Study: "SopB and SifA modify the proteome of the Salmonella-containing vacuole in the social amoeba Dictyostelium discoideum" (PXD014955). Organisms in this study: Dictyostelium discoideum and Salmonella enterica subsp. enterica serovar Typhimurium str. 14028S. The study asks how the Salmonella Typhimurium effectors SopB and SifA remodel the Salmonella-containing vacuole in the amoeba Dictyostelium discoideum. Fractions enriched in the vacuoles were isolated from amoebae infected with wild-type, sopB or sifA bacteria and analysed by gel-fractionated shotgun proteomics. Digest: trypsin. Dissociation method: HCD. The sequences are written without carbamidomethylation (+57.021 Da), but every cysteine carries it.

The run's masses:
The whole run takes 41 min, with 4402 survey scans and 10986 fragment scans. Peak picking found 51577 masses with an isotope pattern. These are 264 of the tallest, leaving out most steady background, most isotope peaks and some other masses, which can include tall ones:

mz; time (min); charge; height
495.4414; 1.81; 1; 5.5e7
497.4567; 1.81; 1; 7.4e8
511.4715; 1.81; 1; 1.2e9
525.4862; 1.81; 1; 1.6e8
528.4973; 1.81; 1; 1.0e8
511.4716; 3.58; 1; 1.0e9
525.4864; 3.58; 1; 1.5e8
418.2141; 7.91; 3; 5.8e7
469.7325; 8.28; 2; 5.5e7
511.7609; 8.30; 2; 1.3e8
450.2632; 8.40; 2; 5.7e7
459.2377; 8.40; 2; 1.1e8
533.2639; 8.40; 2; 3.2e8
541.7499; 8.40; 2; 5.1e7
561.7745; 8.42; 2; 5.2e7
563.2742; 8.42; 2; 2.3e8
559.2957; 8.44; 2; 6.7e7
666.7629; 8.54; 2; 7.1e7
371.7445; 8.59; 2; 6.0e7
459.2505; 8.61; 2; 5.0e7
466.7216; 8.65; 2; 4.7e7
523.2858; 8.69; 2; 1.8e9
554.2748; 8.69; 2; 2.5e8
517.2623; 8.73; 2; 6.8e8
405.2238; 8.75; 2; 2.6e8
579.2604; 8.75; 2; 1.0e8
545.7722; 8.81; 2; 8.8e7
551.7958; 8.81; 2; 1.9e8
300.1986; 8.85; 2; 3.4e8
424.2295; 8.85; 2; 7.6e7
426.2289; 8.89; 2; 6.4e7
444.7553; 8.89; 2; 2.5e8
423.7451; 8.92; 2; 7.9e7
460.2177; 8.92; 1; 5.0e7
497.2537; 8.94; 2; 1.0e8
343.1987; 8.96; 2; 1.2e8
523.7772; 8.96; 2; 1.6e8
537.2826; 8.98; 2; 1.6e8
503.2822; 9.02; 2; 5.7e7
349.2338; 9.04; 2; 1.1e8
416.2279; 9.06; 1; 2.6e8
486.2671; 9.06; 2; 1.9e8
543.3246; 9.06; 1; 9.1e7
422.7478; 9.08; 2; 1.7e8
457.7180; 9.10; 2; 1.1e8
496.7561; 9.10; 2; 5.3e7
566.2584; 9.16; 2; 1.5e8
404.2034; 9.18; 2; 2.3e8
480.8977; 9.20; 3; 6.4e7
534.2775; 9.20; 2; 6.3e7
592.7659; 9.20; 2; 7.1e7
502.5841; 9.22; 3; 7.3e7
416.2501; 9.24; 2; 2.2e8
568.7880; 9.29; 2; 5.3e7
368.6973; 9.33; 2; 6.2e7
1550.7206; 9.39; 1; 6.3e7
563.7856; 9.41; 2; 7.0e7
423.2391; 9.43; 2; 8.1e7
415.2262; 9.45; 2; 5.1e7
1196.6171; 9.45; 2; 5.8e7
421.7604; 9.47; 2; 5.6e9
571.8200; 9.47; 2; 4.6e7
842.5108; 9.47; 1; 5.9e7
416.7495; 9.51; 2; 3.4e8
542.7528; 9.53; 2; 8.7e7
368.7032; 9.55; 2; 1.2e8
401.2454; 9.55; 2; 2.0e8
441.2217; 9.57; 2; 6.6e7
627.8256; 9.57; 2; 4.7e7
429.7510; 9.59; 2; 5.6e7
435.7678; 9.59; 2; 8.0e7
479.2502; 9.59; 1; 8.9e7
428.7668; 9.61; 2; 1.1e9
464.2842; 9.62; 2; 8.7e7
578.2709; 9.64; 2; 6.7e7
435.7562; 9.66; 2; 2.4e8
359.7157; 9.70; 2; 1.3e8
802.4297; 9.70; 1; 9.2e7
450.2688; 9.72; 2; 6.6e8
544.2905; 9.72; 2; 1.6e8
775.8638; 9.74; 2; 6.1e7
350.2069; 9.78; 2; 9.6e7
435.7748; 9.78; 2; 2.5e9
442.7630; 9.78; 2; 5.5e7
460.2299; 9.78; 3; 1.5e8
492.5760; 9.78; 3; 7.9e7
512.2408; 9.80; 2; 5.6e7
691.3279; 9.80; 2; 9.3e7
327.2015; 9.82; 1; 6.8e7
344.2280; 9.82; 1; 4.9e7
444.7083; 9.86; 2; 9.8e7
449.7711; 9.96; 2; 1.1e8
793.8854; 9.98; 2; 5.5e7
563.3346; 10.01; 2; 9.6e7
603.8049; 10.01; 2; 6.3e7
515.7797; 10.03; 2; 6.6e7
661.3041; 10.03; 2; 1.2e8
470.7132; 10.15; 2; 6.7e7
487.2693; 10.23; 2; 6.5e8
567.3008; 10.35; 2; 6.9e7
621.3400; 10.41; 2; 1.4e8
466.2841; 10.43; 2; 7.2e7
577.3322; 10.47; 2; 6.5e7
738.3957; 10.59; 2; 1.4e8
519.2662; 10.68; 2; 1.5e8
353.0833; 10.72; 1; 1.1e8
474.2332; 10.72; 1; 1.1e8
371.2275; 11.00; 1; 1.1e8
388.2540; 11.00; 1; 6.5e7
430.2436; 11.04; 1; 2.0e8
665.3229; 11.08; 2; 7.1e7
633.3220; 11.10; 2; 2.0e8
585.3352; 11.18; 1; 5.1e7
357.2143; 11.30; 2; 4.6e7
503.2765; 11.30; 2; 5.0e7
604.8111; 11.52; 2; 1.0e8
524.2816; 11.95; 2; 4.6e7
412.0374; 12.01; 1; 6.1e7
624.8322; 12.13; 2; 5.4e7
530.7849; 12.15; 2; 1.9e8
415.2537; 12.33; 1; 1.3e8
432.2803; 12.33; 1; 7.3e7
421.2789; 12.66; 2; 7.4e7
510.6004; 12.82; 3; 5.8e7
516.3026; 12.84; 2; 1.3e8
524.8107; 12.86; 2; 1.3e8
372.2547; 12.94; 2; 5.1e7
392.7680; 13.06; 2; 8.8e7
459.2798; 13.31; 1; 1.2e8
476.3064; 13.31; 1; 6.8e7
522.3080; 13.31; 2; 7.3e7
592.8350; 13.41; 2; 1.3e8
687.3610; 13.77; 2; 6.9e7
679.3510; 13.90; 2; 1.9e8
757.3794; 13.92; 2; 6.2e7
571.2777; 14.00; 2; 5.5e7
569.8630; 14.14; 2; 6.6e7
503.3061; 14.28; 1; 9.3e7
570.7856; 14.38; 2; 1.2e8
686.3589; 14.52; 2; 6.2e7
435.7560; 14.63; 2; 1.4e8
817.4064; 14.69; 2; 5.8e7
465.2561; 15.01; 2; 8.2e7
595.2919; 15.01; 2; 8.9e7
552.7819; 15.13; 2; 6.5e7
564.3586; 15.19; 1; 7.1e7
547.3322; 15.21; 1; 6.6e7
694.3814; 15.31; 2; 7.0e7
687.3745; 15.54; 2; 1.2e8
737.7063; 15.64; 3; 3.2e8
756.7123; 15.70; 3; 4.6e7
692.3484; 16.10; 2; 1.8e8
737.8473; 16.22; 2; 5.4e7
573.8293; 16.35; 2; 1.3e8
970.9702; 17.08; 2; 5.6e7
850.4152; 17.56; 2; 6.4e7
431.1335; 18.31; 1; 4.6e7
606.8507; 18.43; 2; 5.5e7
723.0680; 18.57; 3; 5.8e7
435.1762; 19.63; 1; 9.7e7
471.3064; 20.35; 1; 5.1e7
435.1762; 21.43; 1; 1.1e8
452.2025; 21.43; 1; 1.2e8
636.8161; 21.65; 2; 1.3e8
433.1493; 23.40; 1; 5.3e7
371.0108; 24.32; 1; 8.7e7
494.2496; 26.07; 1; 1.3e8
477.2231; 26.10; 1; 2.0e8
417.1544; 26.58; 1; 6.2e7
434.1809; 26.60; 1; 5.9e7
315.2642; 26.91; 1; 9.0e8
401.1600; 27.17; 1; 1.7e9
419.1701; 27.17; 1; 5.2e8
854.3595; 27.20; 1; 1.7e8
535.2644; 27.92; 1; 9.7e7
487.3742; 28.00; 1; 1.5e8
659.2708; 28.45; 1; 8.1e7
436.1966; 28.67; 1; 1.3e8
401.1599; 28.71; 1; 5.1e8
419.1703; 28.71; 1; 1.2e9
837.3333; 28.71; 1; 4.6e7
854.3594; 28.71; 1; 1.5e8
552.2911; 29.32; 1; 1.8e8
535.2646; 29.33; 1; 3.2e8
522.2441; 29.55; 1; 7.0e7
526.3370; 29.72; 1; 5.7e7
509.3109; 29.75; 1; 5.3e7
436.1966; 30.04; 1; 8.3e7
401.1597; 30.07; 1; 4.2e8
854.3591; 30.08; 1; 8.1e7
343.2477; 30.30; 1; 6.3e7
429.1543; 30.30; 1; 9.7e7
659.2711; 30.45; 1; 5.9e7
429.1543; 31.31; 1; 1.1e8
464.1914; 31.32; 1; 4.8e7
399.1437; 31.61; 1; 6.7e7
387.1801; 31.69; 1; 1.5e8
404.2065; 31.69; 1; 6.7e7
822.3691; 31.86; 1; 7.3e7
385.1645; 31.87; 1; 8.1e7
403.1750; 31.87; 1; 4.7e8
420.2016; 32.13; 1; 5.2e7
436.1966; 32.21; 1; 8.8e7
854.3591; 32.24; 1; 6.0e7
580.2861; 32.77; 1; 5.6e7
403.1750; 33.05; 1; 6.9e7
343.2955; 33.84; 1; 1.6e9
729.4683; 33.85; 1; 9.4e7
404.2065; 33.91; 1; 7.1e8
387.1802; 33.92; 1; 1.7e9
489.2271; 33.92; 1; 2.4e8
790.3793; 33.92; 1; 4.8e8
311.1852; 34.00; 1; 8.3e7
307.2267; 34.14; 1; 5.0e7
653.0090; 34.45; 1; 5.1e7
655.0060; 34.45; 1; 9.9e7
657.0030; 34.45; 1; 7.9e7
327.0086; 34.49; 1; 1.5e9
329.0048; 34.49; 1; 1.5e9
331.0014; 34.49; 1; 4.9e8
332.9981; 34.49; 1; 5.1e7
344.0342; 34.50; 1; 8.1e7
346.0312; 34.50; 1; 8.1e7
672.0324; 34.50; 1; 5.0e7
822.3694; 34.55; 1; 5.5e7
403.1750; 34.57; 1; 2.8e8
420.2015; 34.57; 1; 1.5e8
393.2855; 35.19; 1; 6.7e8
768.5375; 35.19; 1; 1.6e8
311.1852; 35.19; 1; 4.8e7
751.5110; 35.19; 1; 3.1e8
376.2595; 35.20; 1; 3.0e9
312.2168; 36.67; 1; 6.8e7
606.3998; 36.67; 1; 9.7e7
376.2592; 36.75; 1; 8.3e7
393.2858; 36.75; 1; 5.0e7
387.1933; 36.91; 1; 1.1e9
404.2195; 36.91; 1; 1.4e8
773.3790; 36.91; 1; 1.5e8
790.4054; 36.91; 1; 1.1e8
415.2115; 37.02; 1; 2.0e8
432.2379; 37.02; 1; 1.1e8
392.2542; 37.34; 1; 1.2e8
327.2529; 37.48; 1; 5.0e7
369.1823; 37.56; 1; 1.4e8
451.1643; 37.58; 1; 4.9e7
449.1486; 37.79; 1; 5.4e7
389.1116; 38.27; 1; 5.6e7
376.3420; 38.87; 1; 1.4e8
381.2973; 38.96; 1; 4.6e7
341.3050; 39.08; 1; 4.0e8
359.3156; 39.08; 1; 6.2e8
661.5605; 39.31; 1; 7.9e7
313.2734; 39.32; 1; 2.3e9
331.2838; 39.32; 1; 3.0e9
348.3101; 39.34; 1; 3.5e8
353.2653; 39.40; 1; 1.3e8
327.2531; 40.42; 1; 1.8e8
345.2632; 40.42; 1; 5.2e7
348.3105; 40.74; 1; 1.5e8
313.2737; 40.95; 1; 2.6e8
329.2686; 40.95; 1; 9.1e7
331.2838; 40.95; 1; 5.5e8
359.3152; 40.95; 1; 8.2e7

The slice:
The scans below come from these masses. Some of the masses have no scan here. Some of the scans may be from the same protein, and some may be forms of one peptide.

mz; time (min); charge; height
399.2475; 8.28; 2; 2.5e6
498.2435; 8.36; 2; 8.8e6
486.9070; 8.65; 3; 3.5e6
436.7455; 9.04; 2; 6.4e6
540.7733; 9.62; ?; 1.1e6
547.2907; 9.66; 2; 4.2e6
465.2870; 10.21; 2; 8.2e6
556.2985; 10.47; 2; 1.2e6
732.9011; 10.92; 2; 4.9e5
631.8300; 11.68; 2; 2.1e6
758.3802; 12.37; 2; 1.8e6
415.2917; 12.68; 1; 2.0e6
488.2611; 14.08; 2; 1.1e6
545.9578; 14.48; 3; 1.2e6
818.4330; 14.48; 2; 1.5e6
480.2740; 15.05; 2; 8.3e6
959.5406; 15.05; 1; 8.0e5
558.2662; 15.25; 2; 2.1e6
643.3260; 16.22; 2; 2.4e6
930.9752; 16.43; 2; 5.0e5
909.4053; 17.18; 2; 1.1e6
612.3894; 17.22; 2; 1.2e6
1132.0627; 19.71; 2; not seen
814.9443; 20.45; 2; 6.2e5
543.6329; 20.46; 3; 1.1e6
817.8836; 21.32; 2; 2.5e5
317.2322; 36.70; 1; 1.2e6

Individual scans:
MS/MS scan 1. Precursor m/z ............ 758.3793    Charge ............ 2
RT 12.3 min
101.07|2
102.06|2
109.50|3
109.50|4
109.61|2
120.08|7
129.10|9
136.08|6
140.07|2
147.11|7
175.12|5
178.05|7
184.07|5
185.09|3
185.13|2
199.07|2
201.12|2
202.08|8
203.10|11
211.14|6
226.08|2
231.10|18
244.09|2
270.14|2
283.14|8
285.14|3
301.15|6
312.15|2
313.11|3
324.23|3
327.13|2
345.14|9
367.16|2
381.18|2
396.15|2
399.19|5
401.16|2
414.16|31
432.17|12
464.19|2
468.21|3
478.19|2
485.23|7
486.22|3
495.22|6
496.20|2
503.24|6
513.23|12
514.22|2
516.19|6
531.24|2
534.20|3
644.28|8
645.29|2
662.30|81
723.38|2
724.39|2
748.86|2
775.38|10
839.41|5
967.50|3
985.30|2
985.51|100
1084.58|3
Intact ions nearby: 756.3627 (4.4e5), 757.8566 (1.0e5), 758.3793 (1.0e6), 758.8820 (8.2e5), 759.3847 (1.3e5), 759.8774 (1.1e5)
Candidates:
1. TENSVPLIPTSDDK (very high)
Source protein: Eukaryotic translation initiation factor 3 subunit D (eif3d, Q554U9)
What each peak is: 147.11 [y1], 464.19 [y4], 662.30 [y6], 775.38 [y7], 985.51 [y9], 1084.58 [y10], 231.10 [b2], 345.14 [b3], 432.17 [b4], 531.24 [b5], 129.10 [y1-H2O], 644.28 [y6-H2O], 967.50 [y9-H2O], 327.13 [b3-H2O], 414.16 [b4-H2O], 513.23 [b5-H2O], 203.10 [a2], 503.24 [a5], 184.07 [internal NS-H2O], 202.08 [internal NS], 211.14 [internal PL], 226.08 [internal EN-H2O], 244.09 [internal EN], 283.14 [internal NSV-H2O], 301.15 [internal NSV], 324.23 [internal PLI], 401.16 [internal PTSD], 516.19 [internal PTSDD], 102.06 [immonium E]

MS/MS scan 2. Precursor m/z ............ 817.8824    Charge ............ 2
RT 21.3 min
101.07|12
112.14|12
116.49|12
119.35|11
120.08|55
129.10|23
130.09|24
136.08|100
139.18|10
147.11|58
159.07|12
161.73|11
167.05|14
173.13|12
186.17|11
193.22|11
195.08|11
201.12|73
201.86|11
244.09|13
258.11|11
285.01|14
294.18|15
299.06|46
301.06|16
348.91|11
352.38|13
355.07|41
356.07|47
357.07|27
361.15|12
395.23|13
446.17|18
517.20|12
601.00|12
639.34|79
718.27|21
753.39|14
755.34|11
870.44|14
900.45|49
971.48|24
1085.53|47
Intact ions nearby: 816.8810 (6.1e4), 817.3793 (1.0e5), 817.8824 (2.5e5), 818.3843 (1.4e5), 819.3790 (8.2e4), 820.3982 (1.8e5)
Candidates:
1. QNYGSNAFNPFTFK (very high)
Source protein: Eukaryotic translation initiation factor 3 subunit D (eif3d, Q554U9)
What each peak is: 147.11 [y1], 294.18 [y2], 395.23 [y3], 639.34 [y5], 753.39 [y6], 900.45 [y7], 971.48 [y8], 1085.53 [y9], 129.10 [y1-H2O], 130.09 [y1-NH3], 446.17 [b4-NH3], 718.27 [b7-NH3], 101.07 [a1], 120.08 [immonium F], 136.08 [immonium Y]

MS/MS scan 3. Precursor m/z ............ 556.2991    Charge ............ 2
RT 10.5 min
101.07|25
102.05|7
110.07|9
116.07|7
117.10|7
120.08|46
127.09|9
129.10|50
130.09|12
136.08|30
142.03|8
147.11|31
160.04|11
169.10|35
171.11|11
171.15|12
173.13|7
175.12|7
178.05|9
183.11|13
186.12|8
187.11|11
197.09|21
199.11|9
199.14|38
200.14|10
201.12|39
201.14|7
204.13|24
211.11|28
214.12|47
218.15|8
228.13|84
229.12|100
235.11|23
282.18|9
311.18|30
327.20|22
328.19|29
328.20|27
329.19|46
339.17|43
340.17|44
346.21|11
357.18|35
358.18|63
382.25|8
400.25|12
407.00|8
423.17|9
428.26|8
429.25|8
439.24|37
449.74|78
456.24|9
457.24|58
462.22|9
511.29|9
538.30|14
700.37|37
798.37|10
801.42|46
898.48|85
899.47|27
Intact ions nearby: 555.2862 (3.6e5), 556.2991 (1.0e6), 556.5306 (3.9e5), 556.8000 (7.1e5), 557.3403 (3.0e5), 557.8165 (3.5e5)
Candidates:
1. VNPTGWGPVGK (very high)
Source protein: Eukaryotic translation initiation factor 3 subunit D (eif3d, Q554U9)
What each peak is: 147.11 [y1], 204.13 [y2], 400.25 [y4], 700.37 [y7], 801.42 [y8], 898.48 [y9], 449.74 [y9(2+)], 214.12 [b2], 129.10 [y1-H2O], 130.09 [y1-NH3], 187.11 [y2-NH3], 382.25 [y4-H2O], 197.09 [b2-NH3], 186.12 [a2]

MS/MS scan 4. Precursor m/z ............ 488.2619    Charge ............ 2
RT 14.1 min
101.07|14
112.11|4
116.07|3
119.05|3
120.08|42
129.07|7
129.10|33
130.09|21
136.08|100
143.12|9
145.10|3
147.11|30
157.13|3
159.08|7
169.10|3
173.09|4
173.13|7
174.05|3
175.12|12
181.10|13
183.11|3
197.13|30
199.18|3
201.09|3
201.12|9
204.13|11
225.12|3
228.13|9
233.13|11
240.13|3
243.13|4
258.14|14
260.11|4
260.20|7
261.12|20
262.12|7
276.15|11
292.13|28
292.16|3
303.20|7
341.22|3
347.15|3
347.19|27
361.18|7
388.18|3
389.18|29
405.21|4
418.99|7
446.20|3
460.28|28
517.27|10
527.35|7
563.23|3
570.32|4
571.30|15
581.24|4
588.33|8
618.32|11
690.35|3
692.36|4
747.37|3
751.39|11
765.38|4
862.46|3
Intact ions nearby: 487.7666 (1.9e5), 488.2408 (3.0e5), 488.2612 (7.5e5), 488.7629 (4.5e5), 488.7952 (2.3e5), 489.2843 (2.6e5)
Candidates:
1. (pyro)-QIYQIAEK (very high)
Source protein: Ras GTPase-activating-like protein rgaA (rgaA, Q54K32)
What each peak is: 147.11 [y1], 276.15 [y2], 347.19 [y3], 460.28 [y4], 588.33 [y5], 751.39 [y6], 225.12 [b2], 388.18 [b3], 129.10 [y1-H2O], 130.09 [y1-NH3], 258.14 [y2-H2O], 570.32 [y5-H2O], 571.30 [y5-NH3], 197.13 [a2], 173.09 [internal AE-CO], 201.09 [internal AE], 292.13 [internal YQ], 405.21 [internal IYQ], 101.07 [immonium Q], 136.08 [immonium Y]

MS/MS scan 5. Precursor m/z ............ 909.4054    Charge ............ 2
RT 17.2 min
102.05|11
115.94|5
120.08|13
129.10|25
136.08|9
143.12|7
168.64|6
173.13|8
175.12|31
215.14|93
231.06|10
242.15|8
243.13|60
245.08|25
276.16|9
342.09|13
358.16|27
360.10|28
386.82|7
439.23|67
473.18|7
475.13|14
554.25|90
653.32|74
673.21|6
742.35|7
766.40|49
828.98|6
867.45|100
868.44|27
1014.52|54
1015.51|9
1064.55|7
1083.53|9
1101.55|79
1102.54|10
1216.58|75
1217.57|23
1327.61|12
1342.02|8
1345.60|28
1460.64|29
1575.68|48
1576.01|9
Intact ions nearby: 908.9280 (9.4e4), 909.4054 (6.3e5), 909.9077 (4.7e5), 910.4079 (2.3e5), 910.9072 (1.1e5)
Candidates:
1. LEDDEDSFTLVDYTR (very high)
Source protein: Eukaryotic translation initiation factor 3 subunit D (eif3d, Q554U9)
What each peak is: 175.12 [y1], 276.16 [y2], 439.23 [y3], 554.25 [y4], 653.32 [y5], 766.40 [y6], 867.45 [y7], 1014.52 [y8], 1101.55 [y9], 1216.58 [y10], 1345.60 [y11], 1460.64 [y12], 1575.68 [y13], 243.13 [b2], 358.16 [b3], 473.18 [b4], 1083.53 [y9-H2O], 1327.61 [y11-H2O], 215.14 [a2], 231.06 [internal DD], 245.08 [internal ED], 342.09 [internal EDD-H2O], 360.10 [internal EDD], 475.13 [internal DDED], 102.05 [immonium E], 120.08 [immonium F], 136.08 [immonium Y]

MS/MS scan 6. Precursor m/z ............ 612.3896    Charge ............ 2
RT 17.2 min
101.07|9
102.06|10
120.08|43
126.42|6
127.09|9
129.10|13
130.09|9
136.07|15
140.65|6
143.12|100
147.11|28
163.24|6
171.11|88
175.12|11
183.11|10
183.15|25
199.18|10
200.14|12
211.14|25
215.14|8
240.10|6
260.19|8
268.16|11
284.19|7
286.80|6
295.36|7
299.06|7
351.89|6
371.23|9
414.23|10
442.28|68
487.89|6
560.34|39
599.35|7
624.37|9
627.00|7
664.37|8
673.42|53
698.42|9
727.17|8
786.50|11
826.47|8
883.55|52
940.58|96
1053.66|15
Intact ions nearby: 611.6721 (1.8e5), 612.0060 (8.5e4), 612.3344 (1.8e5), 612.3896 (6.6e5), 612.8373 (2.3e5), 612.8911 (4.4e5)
Candidates:
1. AVIGPILSNVIK (very high)
Source protein: Ras GTPase-activating-like protein rgaA (rgaA, Q54K32)
What each peak is: 147.11 [y1], 260.19 [y2], 560.34 [y5], 673.42 [y6], 786.50 [y7], 883.55 [y8], 442.28 [y8(2+)], 940.58 [y9], 1053.66 [y10], 171.11 [b2], 284.19 [b3], 129.10 [y1-H2O], 130.09 [y1-NH3], 143.12 [a2], 183.15 [internal PI-CO], 211.14 [internal PI], 268.16 [internal IGP], 414.23 [internal LSNV], 624.37 [internal PILSNV]

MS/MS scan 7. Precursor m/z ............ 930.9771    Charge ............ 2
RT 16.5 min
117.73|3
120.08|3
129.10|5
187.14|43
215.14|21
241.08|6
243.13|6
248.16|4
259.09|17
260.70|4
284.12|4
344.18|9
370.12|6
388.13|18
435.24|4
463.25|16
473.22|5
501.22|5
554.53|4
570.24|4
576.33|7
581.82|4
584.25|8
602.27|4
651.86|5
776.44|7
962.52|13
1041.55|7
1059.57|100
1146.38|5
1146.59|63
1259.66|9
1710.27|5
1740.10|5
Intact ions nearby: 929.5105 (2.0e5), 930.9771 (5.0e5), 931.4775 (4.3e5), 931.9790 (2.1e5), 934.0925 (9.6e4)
Candidates:
1. TIEEELSPGESLLSQTK (very high)
Source protein: Ras GTPase-activating-like protein rgaA (rgaA, Q54K32)
What each peak is: 248.16 [y2], 463.25 [y4], 576.33 [y5], 776.44 [y7], 962.52 [y9], 1059.57 [y10], 1146.59 [y11], 1259.66 [y12], 215.14 [b2], 344.18 [b3], 473.22 [b4], 602.27 [b5], 129.10 [y1-H2O], 1041.55 [y10-H2O], 584.25 [b5-H2O], 187.14 [a2], 241.08 [internal EE-H2O], 243.13 [internal IE], 259.09 [internal EE], 284.12 [internal PGE], 370.12 [internal EEE-H2O], 388.13 [internal EEE], 501.22 [internal IEEE]

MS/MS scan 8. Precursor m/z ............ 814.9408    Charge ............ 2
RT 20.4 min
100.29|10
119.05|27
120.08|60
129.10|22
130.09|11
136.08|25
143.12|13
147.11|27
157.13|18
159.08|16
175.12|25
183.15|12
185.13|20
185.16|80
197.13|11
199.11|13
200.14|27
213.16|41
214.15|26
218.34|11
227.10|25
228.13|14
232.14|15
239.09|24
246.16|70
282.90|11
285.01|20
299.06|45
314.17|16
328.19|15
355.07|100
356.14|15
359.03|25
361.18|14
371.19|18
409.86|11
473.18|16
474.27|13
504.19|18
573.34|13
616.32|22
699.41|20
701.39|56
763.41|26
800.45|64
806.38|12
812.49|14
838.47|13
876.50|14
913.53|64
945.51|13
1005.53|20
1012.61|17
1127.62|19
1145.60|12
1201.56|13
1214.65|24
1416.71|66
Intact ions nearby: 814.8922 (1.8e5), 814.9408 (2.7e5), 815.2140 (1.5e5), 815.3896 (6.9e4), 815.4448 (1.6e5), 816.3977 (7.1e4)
Candidates:
1. VIDSSDVLVQVLDAR (high)
Source protein: Nucleolar GTP-binding protein 2 (DDB_G0280289, Q54VK1)
What each peak is: 175.12 [y1], 246.16 [y2], 361.18 [y3], 474.27 [y4], 573.34 [y5], 701.39 [y6], 800.45 [y7], 913.53 [y8], 1012.61 [y9], 1127.62 [y10], 1214.65 [y11], 1416.71 [y13], 213.16 [b2], 328.19 [b3], 185.16 [a2]

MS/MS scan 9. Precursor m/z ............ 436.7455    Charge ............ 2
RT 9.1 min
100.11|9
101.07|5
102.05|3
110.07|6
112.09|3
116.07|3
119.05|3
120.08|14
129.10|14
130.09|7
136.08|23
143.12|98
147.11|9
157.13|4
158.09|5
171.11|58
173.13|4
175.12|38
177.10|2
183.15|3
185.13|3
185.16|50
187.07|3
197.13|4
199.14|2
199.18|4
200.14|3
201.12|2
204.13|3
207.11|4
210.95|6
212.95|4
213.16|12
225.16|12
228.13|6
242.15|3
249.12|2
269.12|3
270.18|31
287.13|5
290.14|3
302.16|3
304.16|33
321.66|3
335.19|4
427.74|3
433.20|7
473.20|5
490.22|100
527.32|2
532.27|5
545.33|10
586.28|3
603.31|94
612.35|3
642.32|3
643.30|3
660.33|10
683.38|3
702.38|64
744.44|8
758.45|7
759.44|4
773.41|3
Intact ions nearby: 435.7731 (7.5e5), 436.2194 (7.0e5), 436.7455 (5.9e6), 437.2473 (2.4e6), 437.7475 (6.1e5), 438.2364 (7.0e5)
Candidates:
1. GIVIGEER (very high)
Source protein: Elongation factor 2 (efbA, P15112)
What each peak is: 175.12 [y1], 304.16 [y2], 433.20 [y3], 490.22 [y4], 603.31 [y5], 302.16 [y5(2+)], 702.38 [y6], 171.11 [b2], 270.18 [b3], 158.09 [y1-NH3], 287.13 [y2-NH3], 473.20 [y4-NH3], 586.28 [y5-NH3], 143.12 [a2], 427.74 [precursor-H2O(2+)], 185.16 [internal IV-CO], 187.07 [internal GE], 213.16 [internal IV], 102.05 [immonium E], 112.09 [immonium R-NH3]

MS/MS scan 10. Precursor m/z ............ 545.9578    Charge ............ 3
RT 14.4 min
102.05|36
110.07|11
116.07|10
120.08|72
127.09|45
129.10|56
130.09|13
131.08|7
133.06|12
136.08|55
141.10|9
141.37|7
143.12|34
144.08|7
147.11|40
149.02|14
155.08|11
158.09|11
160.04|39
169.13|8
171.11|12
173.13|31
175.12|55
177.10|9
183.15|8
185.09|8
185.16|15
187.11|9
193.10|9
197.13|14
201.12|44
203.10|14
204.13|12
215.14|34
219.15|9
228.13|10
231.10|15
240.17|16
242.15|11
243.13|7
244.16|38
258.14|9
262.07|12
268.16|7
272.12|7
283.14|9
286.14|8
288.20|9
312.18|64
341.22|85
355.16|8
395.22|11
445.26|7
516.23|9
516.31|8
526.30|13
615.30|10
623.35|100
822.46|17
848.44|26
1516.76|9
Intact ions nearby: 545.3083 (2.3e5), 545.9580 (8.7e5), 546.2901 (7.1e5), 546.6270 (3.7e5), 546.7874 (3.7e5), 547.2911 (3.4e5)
Candidates:
1. TEIDGVVEGLPGQPPK (very high)
Source protein: Eukaryotic translation initiation factor 3 subunit D (eif3d, Q554U9)
What each peak is: 147.11 [y1], 244.16 [y2], 341.22 [y3], 171.11 [y3(2+)], 526.30 [y5], 623.35 [y6], 312.18 [y6(2+)], 231.10 [b2], 516.23 [b5], 615.30 [b6], 129.10 [y1-H2O], 130.09 [y1-NH3], 203.10 [a2], 268.16 [internal GLP], 272.12 [internal DGV], 283.14 [internal PGQ], 286.14 [internal IDG], 102.05 [immonium E]

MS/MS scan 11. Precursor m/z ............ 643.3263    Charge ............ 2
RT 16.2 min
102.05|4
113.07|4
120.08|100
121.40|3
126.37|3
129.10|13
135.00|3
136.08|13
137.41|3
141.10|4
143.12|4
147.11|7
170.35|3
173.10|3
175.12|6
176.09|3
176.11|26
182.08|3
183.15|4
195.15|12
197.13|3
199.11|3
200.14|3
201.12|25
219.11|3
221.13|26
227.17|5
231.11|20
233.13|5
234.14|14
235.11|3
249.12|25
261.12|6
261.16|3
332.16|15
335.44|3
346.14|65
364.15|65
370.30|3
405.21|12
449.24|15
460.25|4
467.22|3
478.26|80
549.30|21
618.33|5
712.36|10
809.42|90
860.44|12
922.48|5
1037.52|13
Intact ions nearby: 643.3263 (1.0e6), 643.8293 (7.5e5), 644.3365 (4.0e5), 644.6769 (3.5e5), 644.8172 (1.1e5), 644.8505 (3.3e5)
Candidates:
1. FTDIPYAPFSK (very high)
Source protein: Eukaryotic translation initiation factor 3 subunit D (eif3d, Q554U9)
What each peak is: 147.11 [y1], 234.14 [y2], 478.26 [y4], 549.30 [y5], 712.36 [y6], 809.42 [y7], 405.21 [y7(2+)], 249.12 [b2], 364.15 [b3], 129.10 [y1-H2O], 460.25 [y4-H2O], 231.11 [b2-H2O], 346.14 [b3-H2O], 221.13 [a2], 233.13 [internal PY-CO], 235.11 [internal YA], 261.12 [internal PY], 332.16 [internal PYA], 120.08 [immonium F], 136.08 [immonium Y]

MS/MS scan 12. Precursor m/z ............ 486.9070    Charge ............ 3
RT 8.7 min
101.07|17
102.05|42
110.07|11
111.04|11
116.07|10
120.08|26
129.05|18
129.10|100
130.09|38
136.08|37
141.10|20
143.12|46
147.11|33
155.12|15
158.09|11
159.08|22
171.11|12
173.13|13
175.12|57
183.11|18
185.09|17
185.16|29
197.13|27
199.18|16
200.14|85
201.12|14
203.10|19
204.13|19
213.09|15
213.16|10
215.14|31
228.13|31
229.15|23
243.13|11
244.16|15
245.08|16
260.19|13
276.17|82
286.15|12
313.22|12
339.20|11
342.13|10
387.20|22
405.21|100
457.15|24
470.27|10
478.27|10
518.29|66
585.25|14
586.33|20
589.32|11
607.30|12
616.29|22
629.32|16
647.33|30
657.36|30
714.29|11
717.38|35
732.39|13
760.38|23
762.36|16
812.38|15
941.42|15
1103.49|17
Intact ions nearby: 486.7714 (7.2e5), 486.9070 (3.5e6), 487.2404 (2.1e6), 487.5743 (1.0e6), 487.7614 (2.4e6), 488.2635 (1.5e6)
Candidates:
1. NIKPDEDEIETR (very high)
Source protein: Nucleolar GTP-binding protein 2 (DDB_G0280289, Q54VK1)
What each peak is: 175.12 [y1], 276.17 [y2], 405.21 [y3], 518.29 [y4], 647.33 [y5], 762.36 [y6], 1103.49 [y9], 616.29 [y10(2+)], 228.13 [b2], 812.38 [b7], 941.42 [b8], 158.09 [y1-NH3], 387.20 [y3-H2O], 629.32 [y5-H2O], 339.20 [b3-NH3], 200.14 [a2], 342.13 [internal PDE], 457.15 [internal PDED], 102.05 [immonium E]

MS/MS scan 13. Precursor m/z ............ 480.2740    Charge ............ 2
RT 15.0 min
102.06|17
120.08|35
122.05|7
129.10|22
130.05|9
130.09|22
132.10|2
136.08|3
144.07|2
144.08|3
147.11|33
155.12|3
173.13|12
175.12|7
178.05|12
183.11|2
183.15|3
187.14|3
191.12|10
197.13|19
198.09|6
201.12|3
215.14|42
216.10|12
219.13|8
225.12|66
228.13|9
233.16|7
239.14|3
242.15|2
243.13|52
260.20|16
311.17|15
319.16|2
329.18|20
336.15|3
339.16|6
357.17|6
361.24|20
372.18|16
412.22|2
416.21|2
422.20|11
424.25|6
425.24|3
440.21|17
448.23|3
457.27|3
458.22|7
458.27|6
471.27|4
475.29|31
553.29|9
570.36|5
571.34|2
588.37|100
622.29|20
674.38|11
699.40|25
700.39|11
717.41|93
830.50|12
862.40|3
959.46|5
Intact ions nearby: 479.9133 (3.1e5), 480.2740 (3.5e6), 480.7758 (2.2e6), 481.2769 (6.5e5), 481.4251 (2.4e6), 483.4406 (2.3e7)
Candidates:
1. (ac)-SLELNTIK (very high)
Source protein: Eukaryotic translation initiation factor 3 subunit D (eif3d, Q554U9)
What each peak is: 147.11 [y1], 260.20 [y2], 361.24 [y3], 475.29 [y4], 588.37 [y5], 717.41 [y6], 830.50 [y7], 130.05 [b1], 243.13 [b2], 372.18 [b3], 129.10 [y1-H2O], 130.09 [y1-NH3], 457.27 [y4-H2O], 570.36 [y5-H2O], 571.34 [y5-NH3], 699.40 [y6-H2O], 225.12 [b2-H2O], 102.06 [a1], 215.14 [a2], 471.27 [precursor-H2O(2+)], 198.09 [internal NT-H2O], 216.10 [internal NT], 228.13 [internal LN], 311.17 [internal LNT-H2O], 329.18 [internal LNT], 339.16 [internal ELN-H2O], 357.17 [internal ELN]

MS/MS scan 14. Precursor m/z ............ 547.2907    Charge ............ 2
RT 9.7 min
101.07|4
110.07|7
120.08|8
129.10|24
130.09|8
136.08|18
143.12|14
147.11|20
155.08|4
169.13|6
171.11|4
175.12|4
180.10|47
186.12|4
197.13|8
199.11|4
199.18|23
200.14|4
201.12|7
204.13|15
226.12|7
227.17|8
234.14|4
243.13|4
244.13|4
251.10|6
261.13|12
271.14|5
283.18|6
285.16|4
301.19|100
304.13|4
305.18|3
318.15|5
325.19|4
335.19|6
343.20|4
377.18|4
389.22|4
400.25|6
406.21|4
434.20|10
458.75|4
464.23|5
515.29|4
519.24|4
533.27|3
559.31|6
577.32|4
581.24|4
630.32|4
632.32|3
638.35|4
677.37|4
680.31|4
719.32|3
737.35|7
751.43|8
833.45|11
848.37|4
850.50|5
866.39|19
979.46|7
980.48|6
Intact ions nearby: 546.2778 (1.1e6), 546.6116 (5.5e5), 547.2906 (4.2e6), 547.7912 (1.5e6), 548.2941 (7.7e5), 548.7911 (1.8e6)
Candidates:
1. IM(ox)GVNYVPGK (very high)
Source protein: Elongation factor 2 (efbA, P15112)
What each peak is: 147.11 [y1], 204.13 [y2], 301.19 [y3], 400.25 [y4], 833.45 [y8], 980.48 [y9], 261.13 [b2], 318.15 [b3], 129.10 [y1-H2O], 130.09 [y1-NH3], 186.12 [y2-H2O], 283.18 [y3-H2O], 197.13 [b2-CH4SO], 630.32 [b6-CH4SO], 515.29 [precursor-CH4SO(2+)], 271.14 [internal GVN], 304.13 [internal M(ox)GV], 377.18 [internal VNY], 434.20 [internal GVNY], 136.08 [immonium Y]

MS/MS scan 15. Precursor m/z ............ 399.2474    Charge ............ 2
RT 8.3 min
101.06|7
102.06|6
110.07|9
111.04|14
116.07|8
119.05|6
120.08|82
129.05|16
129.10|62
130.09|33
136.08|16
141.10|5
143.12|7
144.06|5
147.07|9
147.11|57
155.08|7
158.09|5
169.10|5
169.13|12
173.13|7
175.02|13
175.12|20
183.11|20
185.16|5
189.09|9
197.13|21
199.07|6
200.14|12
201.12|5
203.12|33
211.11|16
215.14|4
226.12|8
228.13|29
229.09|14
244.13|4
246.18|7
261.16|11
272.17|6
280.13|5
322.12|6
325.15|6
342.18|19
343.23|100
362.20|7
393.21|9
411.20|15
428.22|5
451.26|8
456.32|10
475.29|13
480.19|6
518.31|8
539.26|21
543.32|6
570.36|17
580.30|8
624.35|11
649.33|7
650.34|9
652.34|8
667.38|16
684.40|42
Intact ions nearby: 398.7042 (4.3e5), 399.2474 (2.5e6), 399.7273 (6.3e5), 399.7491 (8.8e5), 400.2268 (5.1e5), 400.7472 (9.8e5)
Candidates:
1. LNNIPVK (very high)
Source protein: Nucleolar GTP-binding protein 2 (DDB_G0280289, Q54VK1)
What each peak is: 147.11 [y1], 246.18 [y2], 343.23 [y3], 456.32 [y4], 570.36 [y5], 684.40 [y6], 228.13 [b2], 342.18 [b3], 129.10 [y1-H2O], 130.09 [y1-NH3], 667.38 [y6-NH3], 211.11 [b2-NH3], 325.15 [b3-NH3], 200.14 [a2]

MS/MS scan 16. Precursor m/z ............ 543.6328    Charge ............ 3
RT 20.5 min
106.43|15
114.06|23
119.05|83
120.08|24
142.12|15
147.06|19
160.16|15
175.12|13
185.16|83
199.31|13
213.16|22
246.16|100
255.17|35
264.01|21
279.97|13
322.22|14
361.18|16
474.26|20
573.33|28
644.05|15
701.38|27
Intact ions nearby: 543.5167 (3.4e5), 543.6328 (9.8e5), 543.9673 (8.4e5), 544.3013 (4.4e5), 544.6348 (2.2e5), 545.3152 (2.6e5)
The same neutral mass as scan 8, at another charge and at about the same time. The peaks in common include that scan's b2, y1, y2, y3, y4, y5 and y6.
Candidates:
1. VIDSSDVLVQVLDAR (very high)
Source protein: Nucleolar GTP-binding protein 2 (DDB_G0280289, Q54VK1)
What each peak is: 175.12 [y1], 246.16 [y2], 361.18 [y3], 474.26 [y4], 573.33 [y5], 701.38 [y6], 213.16 [b2], 185.16 [a2]

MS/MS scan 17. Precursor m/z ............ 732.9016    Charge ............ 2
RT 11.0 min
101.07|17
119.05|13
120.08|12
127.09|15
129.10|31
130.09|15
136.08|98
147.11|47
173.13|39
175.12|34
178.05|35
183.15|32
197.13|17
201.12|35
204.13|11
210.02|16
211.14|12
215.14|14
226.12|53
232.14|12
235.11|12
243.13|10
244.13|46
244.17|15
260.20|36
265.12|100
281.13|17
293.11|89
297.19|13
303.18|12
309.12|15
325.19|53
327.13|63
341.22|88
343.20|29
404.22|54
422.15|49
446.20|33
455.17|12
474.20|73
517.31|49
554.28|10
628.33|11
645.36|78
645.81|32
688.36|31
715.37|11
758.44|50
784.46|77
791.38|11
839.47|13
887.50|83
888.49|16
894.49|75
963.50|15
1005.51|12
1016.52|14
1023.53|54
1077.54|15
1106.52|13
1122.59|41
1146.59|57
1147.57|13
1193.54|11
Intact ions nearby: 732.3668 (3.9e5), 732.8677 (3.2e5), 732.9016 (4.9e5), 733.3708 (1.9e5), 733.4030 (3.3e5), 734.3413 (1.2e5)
Candidates:
1. AATVVEPVVEEPPK (very high)
Source protein: Nucleolar GTP-binding protein 2 (DDB_G0280289, Q54VK1)
What each peak is: 147.11 [y1], 244.17 [y2], 341.22 [y3], 894.49 [y8], 1023.53 [y9], 1122.59 [y10], 244.13 [b3], 343.20 [b4], 129.10 [y1-H2O], 130.09 [y1-NH3], 1005.51 [y9-H2O], 226.12 [b3-H2O], 325.19 [b4-H2O]

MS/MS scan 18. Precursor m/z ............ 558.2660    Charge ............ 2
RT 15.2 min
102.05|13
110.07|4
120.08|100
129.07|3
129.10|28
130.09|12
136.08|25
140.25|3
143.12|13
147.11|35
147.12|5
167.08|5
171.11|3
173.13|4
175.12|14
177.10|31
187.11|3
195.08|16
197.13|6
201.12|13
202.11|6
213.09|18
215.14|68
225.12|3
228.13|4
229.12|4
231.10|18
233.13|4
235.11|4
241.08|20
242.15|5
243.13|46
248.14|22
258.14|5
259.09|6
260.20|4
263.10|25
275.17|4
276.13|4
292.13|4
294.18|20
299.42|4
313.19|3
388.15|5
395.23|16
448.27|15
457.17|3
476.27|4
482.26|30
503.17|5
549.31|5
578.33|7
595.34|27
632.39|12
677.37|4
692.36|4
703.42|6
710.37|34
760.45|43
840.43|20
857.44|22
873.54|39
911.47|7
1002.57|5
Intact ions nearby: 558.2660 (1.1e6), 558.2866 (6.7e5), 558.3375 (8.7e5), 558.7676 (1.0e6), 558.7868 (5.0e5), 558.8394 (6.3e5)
Candidates:
1. EEFDLSTFK (very high)
Source protein: Eukaryotic translation initiation factor 3 subunit D (eif3d, Q554U9)
What each peak is: 147.11 [y1], 294.18 [y2], 395.23 [y3], 482.26 [y4], 595.34 [y5], 710.37 [y6], 857.44 [y7], 259.09 [b2], 129.10 [y1-H2O], 130.09 [y1-NH3], 692.36 [y6-H2O], 241.08 [b2-H2O], 388.15 [b3-H2O], 503.17 [b4-H2O], 102.05 [a1], 231.10 [a2], 173.13 [internal LS-CO], 201.12 [internal LS], 229.12 [internal DL], 235.11 [internal FD-CO], 263.10 [internal FD], 120.08 [immonium F]

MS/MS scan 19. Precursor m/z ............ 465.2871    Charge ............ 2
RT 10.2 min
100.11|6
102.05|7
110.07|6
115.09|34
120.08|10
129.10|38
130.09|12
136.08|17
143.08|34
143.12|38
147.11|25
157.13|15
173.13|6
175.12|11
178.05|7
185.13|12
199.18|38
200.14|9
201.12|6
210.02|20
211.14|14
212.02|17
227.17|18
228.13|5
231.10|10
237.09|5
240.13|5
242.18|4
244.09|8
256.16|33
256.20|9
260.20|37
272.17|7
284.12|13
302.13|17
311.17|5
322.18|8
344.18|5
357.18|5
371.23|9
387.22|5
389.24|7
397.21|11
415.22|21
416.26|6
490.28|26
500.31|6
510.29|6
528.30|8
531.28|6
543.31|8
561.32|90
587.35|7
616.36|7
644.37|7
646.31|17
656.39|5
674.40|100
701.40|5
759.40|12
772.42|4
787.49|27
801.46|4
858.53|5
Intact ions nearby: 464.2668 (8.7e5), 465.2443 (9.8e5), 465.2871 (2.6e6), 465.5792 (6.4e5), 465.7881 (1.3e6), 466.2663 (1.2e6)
Candidates:
1. AAILATEIK (very high)
Source protein: Eukaryotic translation initiation factor 3 subunit D (eif3d, Q554U9) (or a close relative)
What each peak is: 147.11 [y1], 260.20 [y2], 389.24 [y3], 490.28 [y4], 561.32 [y5], 674.40 [y6], 787.49 [y7], 858.53 [y8], 143.08 [b2], 256.16 [b3], 129.10 [y1-H2O], 130.09 [y1-NH3], 242.18 [y2-H2O], 371.23 [y3-H2O], 543.31 [y5-H2O], 656.39 [y6-H2O], 115.09 [a2], 157.13 [internal AI-CO], 185.13 [internal AI], 199.18 [internal IL-CO], 227.17 [internal IL], 231.10 [internal TE], 284.12 [internal ATE-H2O], 302.13 [internal ATE], 344.18 [internal TEI], 415.22 [internal LATE], 102.05 [immonium E]

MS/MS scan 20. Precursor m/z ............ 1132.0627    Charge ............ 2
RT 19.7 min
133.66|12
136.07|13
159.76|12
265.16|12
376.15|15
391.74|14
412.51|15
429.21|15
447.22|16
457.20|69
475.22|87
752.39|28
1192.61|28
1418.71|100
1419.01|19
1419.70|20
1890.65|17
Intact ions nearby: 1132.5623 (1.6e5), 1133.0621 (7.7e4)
Candidates:
1. (pyro)-QYTVEQLPEPETIGTYGQVK (high)
Source protein: Eukaryotic translation initiation factor 3 subunit D (eif3d, Q554U9)
What each peak is: 752.39 [y7], 1192.61 [y11], 1418.71 [y13], 376.15 [b3], 475.22 [b4], 457.20 [b4-H2O], 447.22 [a4], 136.07 [immonium Y]

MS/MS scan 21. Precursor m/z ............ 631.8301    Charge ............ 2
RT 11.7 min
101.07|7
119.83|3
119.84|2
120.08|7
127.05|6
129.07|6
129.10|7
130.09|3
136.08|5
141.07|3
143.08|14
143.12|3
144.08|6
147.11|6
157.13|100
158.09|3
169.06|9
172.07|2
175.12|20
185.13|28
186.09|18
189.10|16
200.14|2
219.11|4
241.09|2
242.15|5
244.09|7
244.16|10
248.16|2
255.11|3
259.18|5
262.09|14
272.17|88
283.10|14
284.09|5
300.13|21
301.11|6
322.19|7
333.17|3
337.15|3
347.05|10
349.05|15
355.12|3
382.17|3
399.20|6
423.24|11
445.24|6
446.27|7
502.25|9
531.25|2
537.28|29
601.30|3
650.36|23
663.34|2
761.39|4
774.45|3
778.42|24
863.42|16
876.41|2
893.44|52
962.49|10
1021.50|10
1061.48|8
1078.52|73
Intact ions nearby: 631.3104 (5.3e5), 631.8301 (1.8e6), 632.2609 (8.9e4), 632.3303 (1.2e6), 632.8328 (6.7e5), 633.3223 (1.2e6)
Candidates:
1. AIGQDQLNTFR (very high)
Source protein: Nucleolar GTP-binding protein 2 (DDB_G0280289, Q54VK1)
What each peak is: 175.12 [y1], 322.19 [y2], 423.24 [y3], 537.28 [y4], 650.36 [y5], 778.42 [y6], 893.44 [y7], 1021.50 [y8], 1078.52 [y9], 185.13 [b2], 242.15 [b3], 158.09 [y1-NH3], 761.39 [y6-NH3], 876.41 [y7-NH3], 502.25 [y8-H2O(2+)], 531.25 [y9-NH3(2+)], 157.13 [a2], 186.09 [internal GQ], 244.09 [internal QD], 301.11 [internal GQD], 101.07 [immonium Q], 120.08 [immonium F]

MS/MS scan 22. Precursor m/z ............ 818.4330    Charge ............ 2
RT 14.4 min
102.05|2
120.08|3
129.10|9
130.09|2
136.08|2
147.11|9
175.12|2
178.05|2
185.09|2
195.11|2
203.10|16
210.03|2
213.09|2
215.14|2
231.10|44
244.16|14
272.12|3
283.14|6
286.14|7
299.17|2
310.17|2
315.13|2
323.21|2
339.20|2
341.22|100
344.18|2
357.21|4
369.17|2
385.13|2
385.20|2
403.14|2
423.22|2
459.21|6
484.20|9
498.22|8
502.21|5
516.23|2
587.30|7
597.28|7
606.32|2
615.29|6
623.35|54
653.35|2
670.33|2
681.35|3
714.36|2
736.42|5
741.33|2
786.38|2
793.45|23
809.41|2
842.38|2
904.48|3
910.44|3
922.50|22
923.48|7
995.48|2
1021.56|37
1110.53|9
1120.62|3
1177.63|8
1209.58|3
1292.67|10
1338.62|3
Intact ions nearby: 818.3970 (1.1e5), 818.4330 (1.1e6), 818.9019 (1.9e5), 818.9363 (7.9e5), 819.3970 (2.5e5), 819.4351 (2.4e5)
The same neutral mass as scan 10, in a different charge state and at about the same time. Shared peaks include that scan's b2, b5, b6, y1, y2, y3 and y6.
Candidates:
1. TEIDGVVEGLPGQPPK (very high)
Source protein: Eukaryotic translation initiation factor 3 subunit D (eif3d, Q554U9)
What each peak is: 147.11 [y1], 244.16 [y2], 341.22 [y3], 623.35 [y6], 736.42 [y7], 793.45 [y8], 922.50 [y9], 1021.56 [y10], 1120.62 [y11], 1177.63 [y12], 1292.67 [y13], 231.10 [b2], 344.18 [b3], 459.21 [b4], 516.23 [b5], 615.29 [b6], 714.36 [b7], 129.10 [y1-H2O], 130.09 [y1-NH3], 323.21 [y3-H2O], 606.32 [y6-NH3], 904.48 [y9-H2O], 213.09 [b2-H2O], 498.22 [b5-H2O], 597.28 [b6-H2O], 203.10 [a2], 587.30 [a6], 195.11 [internal PP], 272.12 [internal DGV], 283.14 [internal PGQ], 286.14 [internal IDG], 385.20 [internal IDGV], 102.05 [immonium E]

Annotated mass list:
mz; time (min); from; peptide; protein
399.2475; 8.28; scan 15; LNNIPVK; Nucleolar GTP-binding protein 2 (Q54VK1)
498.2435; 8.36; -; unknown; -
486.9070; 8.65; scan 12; NIKPDEDEIETR; Nucleolar GTP-binding protein 2 (Q54VK1)
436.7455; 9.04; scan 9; GIVIGEER; efbA
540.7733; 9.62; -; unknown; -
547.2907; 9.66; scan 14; IM(ox)GVNYVPGK; efbA
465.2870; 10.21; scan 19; AAILATEIK; eif3d (or a close relative)
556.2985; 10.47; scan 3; VNPTGWGPVGK; eif3d
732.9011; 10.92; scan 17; AATVVEPVVEEPPK; Nucleolar GTP-binding protein 2 (Q54VK1)
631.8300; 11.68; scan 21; AIGQDQLNTFR; Nucleolar GTP-binding protein 2 (Q54VK1)
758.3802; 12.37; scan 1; TENSVPLIPTSDDK; eif3d
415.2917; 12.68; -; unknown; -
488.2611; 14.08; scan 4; (pyro)-QIYQIAEK; rgaA
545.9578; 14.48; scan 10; TEIDGVVEGLPGQPPK; eif3d
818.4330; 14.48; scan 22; TEIDGVVEGLPGQPPK; eif3d
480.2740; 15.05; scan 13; (ac)-SLELNTIK; eif3d
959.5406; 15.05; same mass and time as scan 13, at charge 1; (ac)-SLELNTIK; eif3d
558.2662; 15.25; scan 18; EEFDLSTFK; eif3d
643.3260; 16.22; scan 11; FTDIPYAPFSK; eif3d
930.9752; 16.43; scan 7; TIEEELSPGESLLSQTK; rgaA
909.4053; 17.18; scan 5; LEDDEDSFTLVDYTR; eif3d
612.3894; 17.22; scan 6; AVIGPILSNVIK; rgaA
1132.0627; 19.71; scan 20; (pyro)-QYTVEQLPEPETIGTYGQVK; eif3d
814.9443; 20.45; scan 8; VIDSSDVLVQVLDAR; Nucleolar GTP-binding protein 2 (Q54VK1)
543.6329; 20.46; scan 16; VIDSSDVLVQVLDAR; Nucleolar GTP-binding protein 2 (Q54VK1)
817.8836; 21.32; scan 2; QNYGSNAFNPFTFK; eif3d
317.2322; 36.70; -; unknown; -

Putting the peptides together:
- Scans 1, 2, 3, 5, 10, 11, 13, 18, 19, 20 and 22: 10 peptides of Eukaryotic translation initiation factor 3 subunit D (eif3d, Q554U9). These scans cover residues 2-20, 24-34, 54-82, 152-180, 200-213, 350-365 and 393-401 of its 527 residues. 1 of the peptides could also come from a close relative.
- Scans 4, 6 and 7: 3 peptides of Ras GTPase-activating-like protein rgaA (rgaA, Q54K32). These scans cover residues 283-294, 378-385 and 569-585 of its 822 residues.
- Scans 8, 12, 15, 16, 17 and 21: 5 peptides of Nucleolar GTP-binding protein 2 (DDB_G0280289, Q54VK1). These scans cover residues 91-101, 185-196, 216-230, 532-538 and 824-837 of its 986 residues.
- Scans 9 and 14: 2 peptides of Elongation factor 2 (efbA, P15112). These scans cover residues 411-420 and 751-758 of its 839 residues.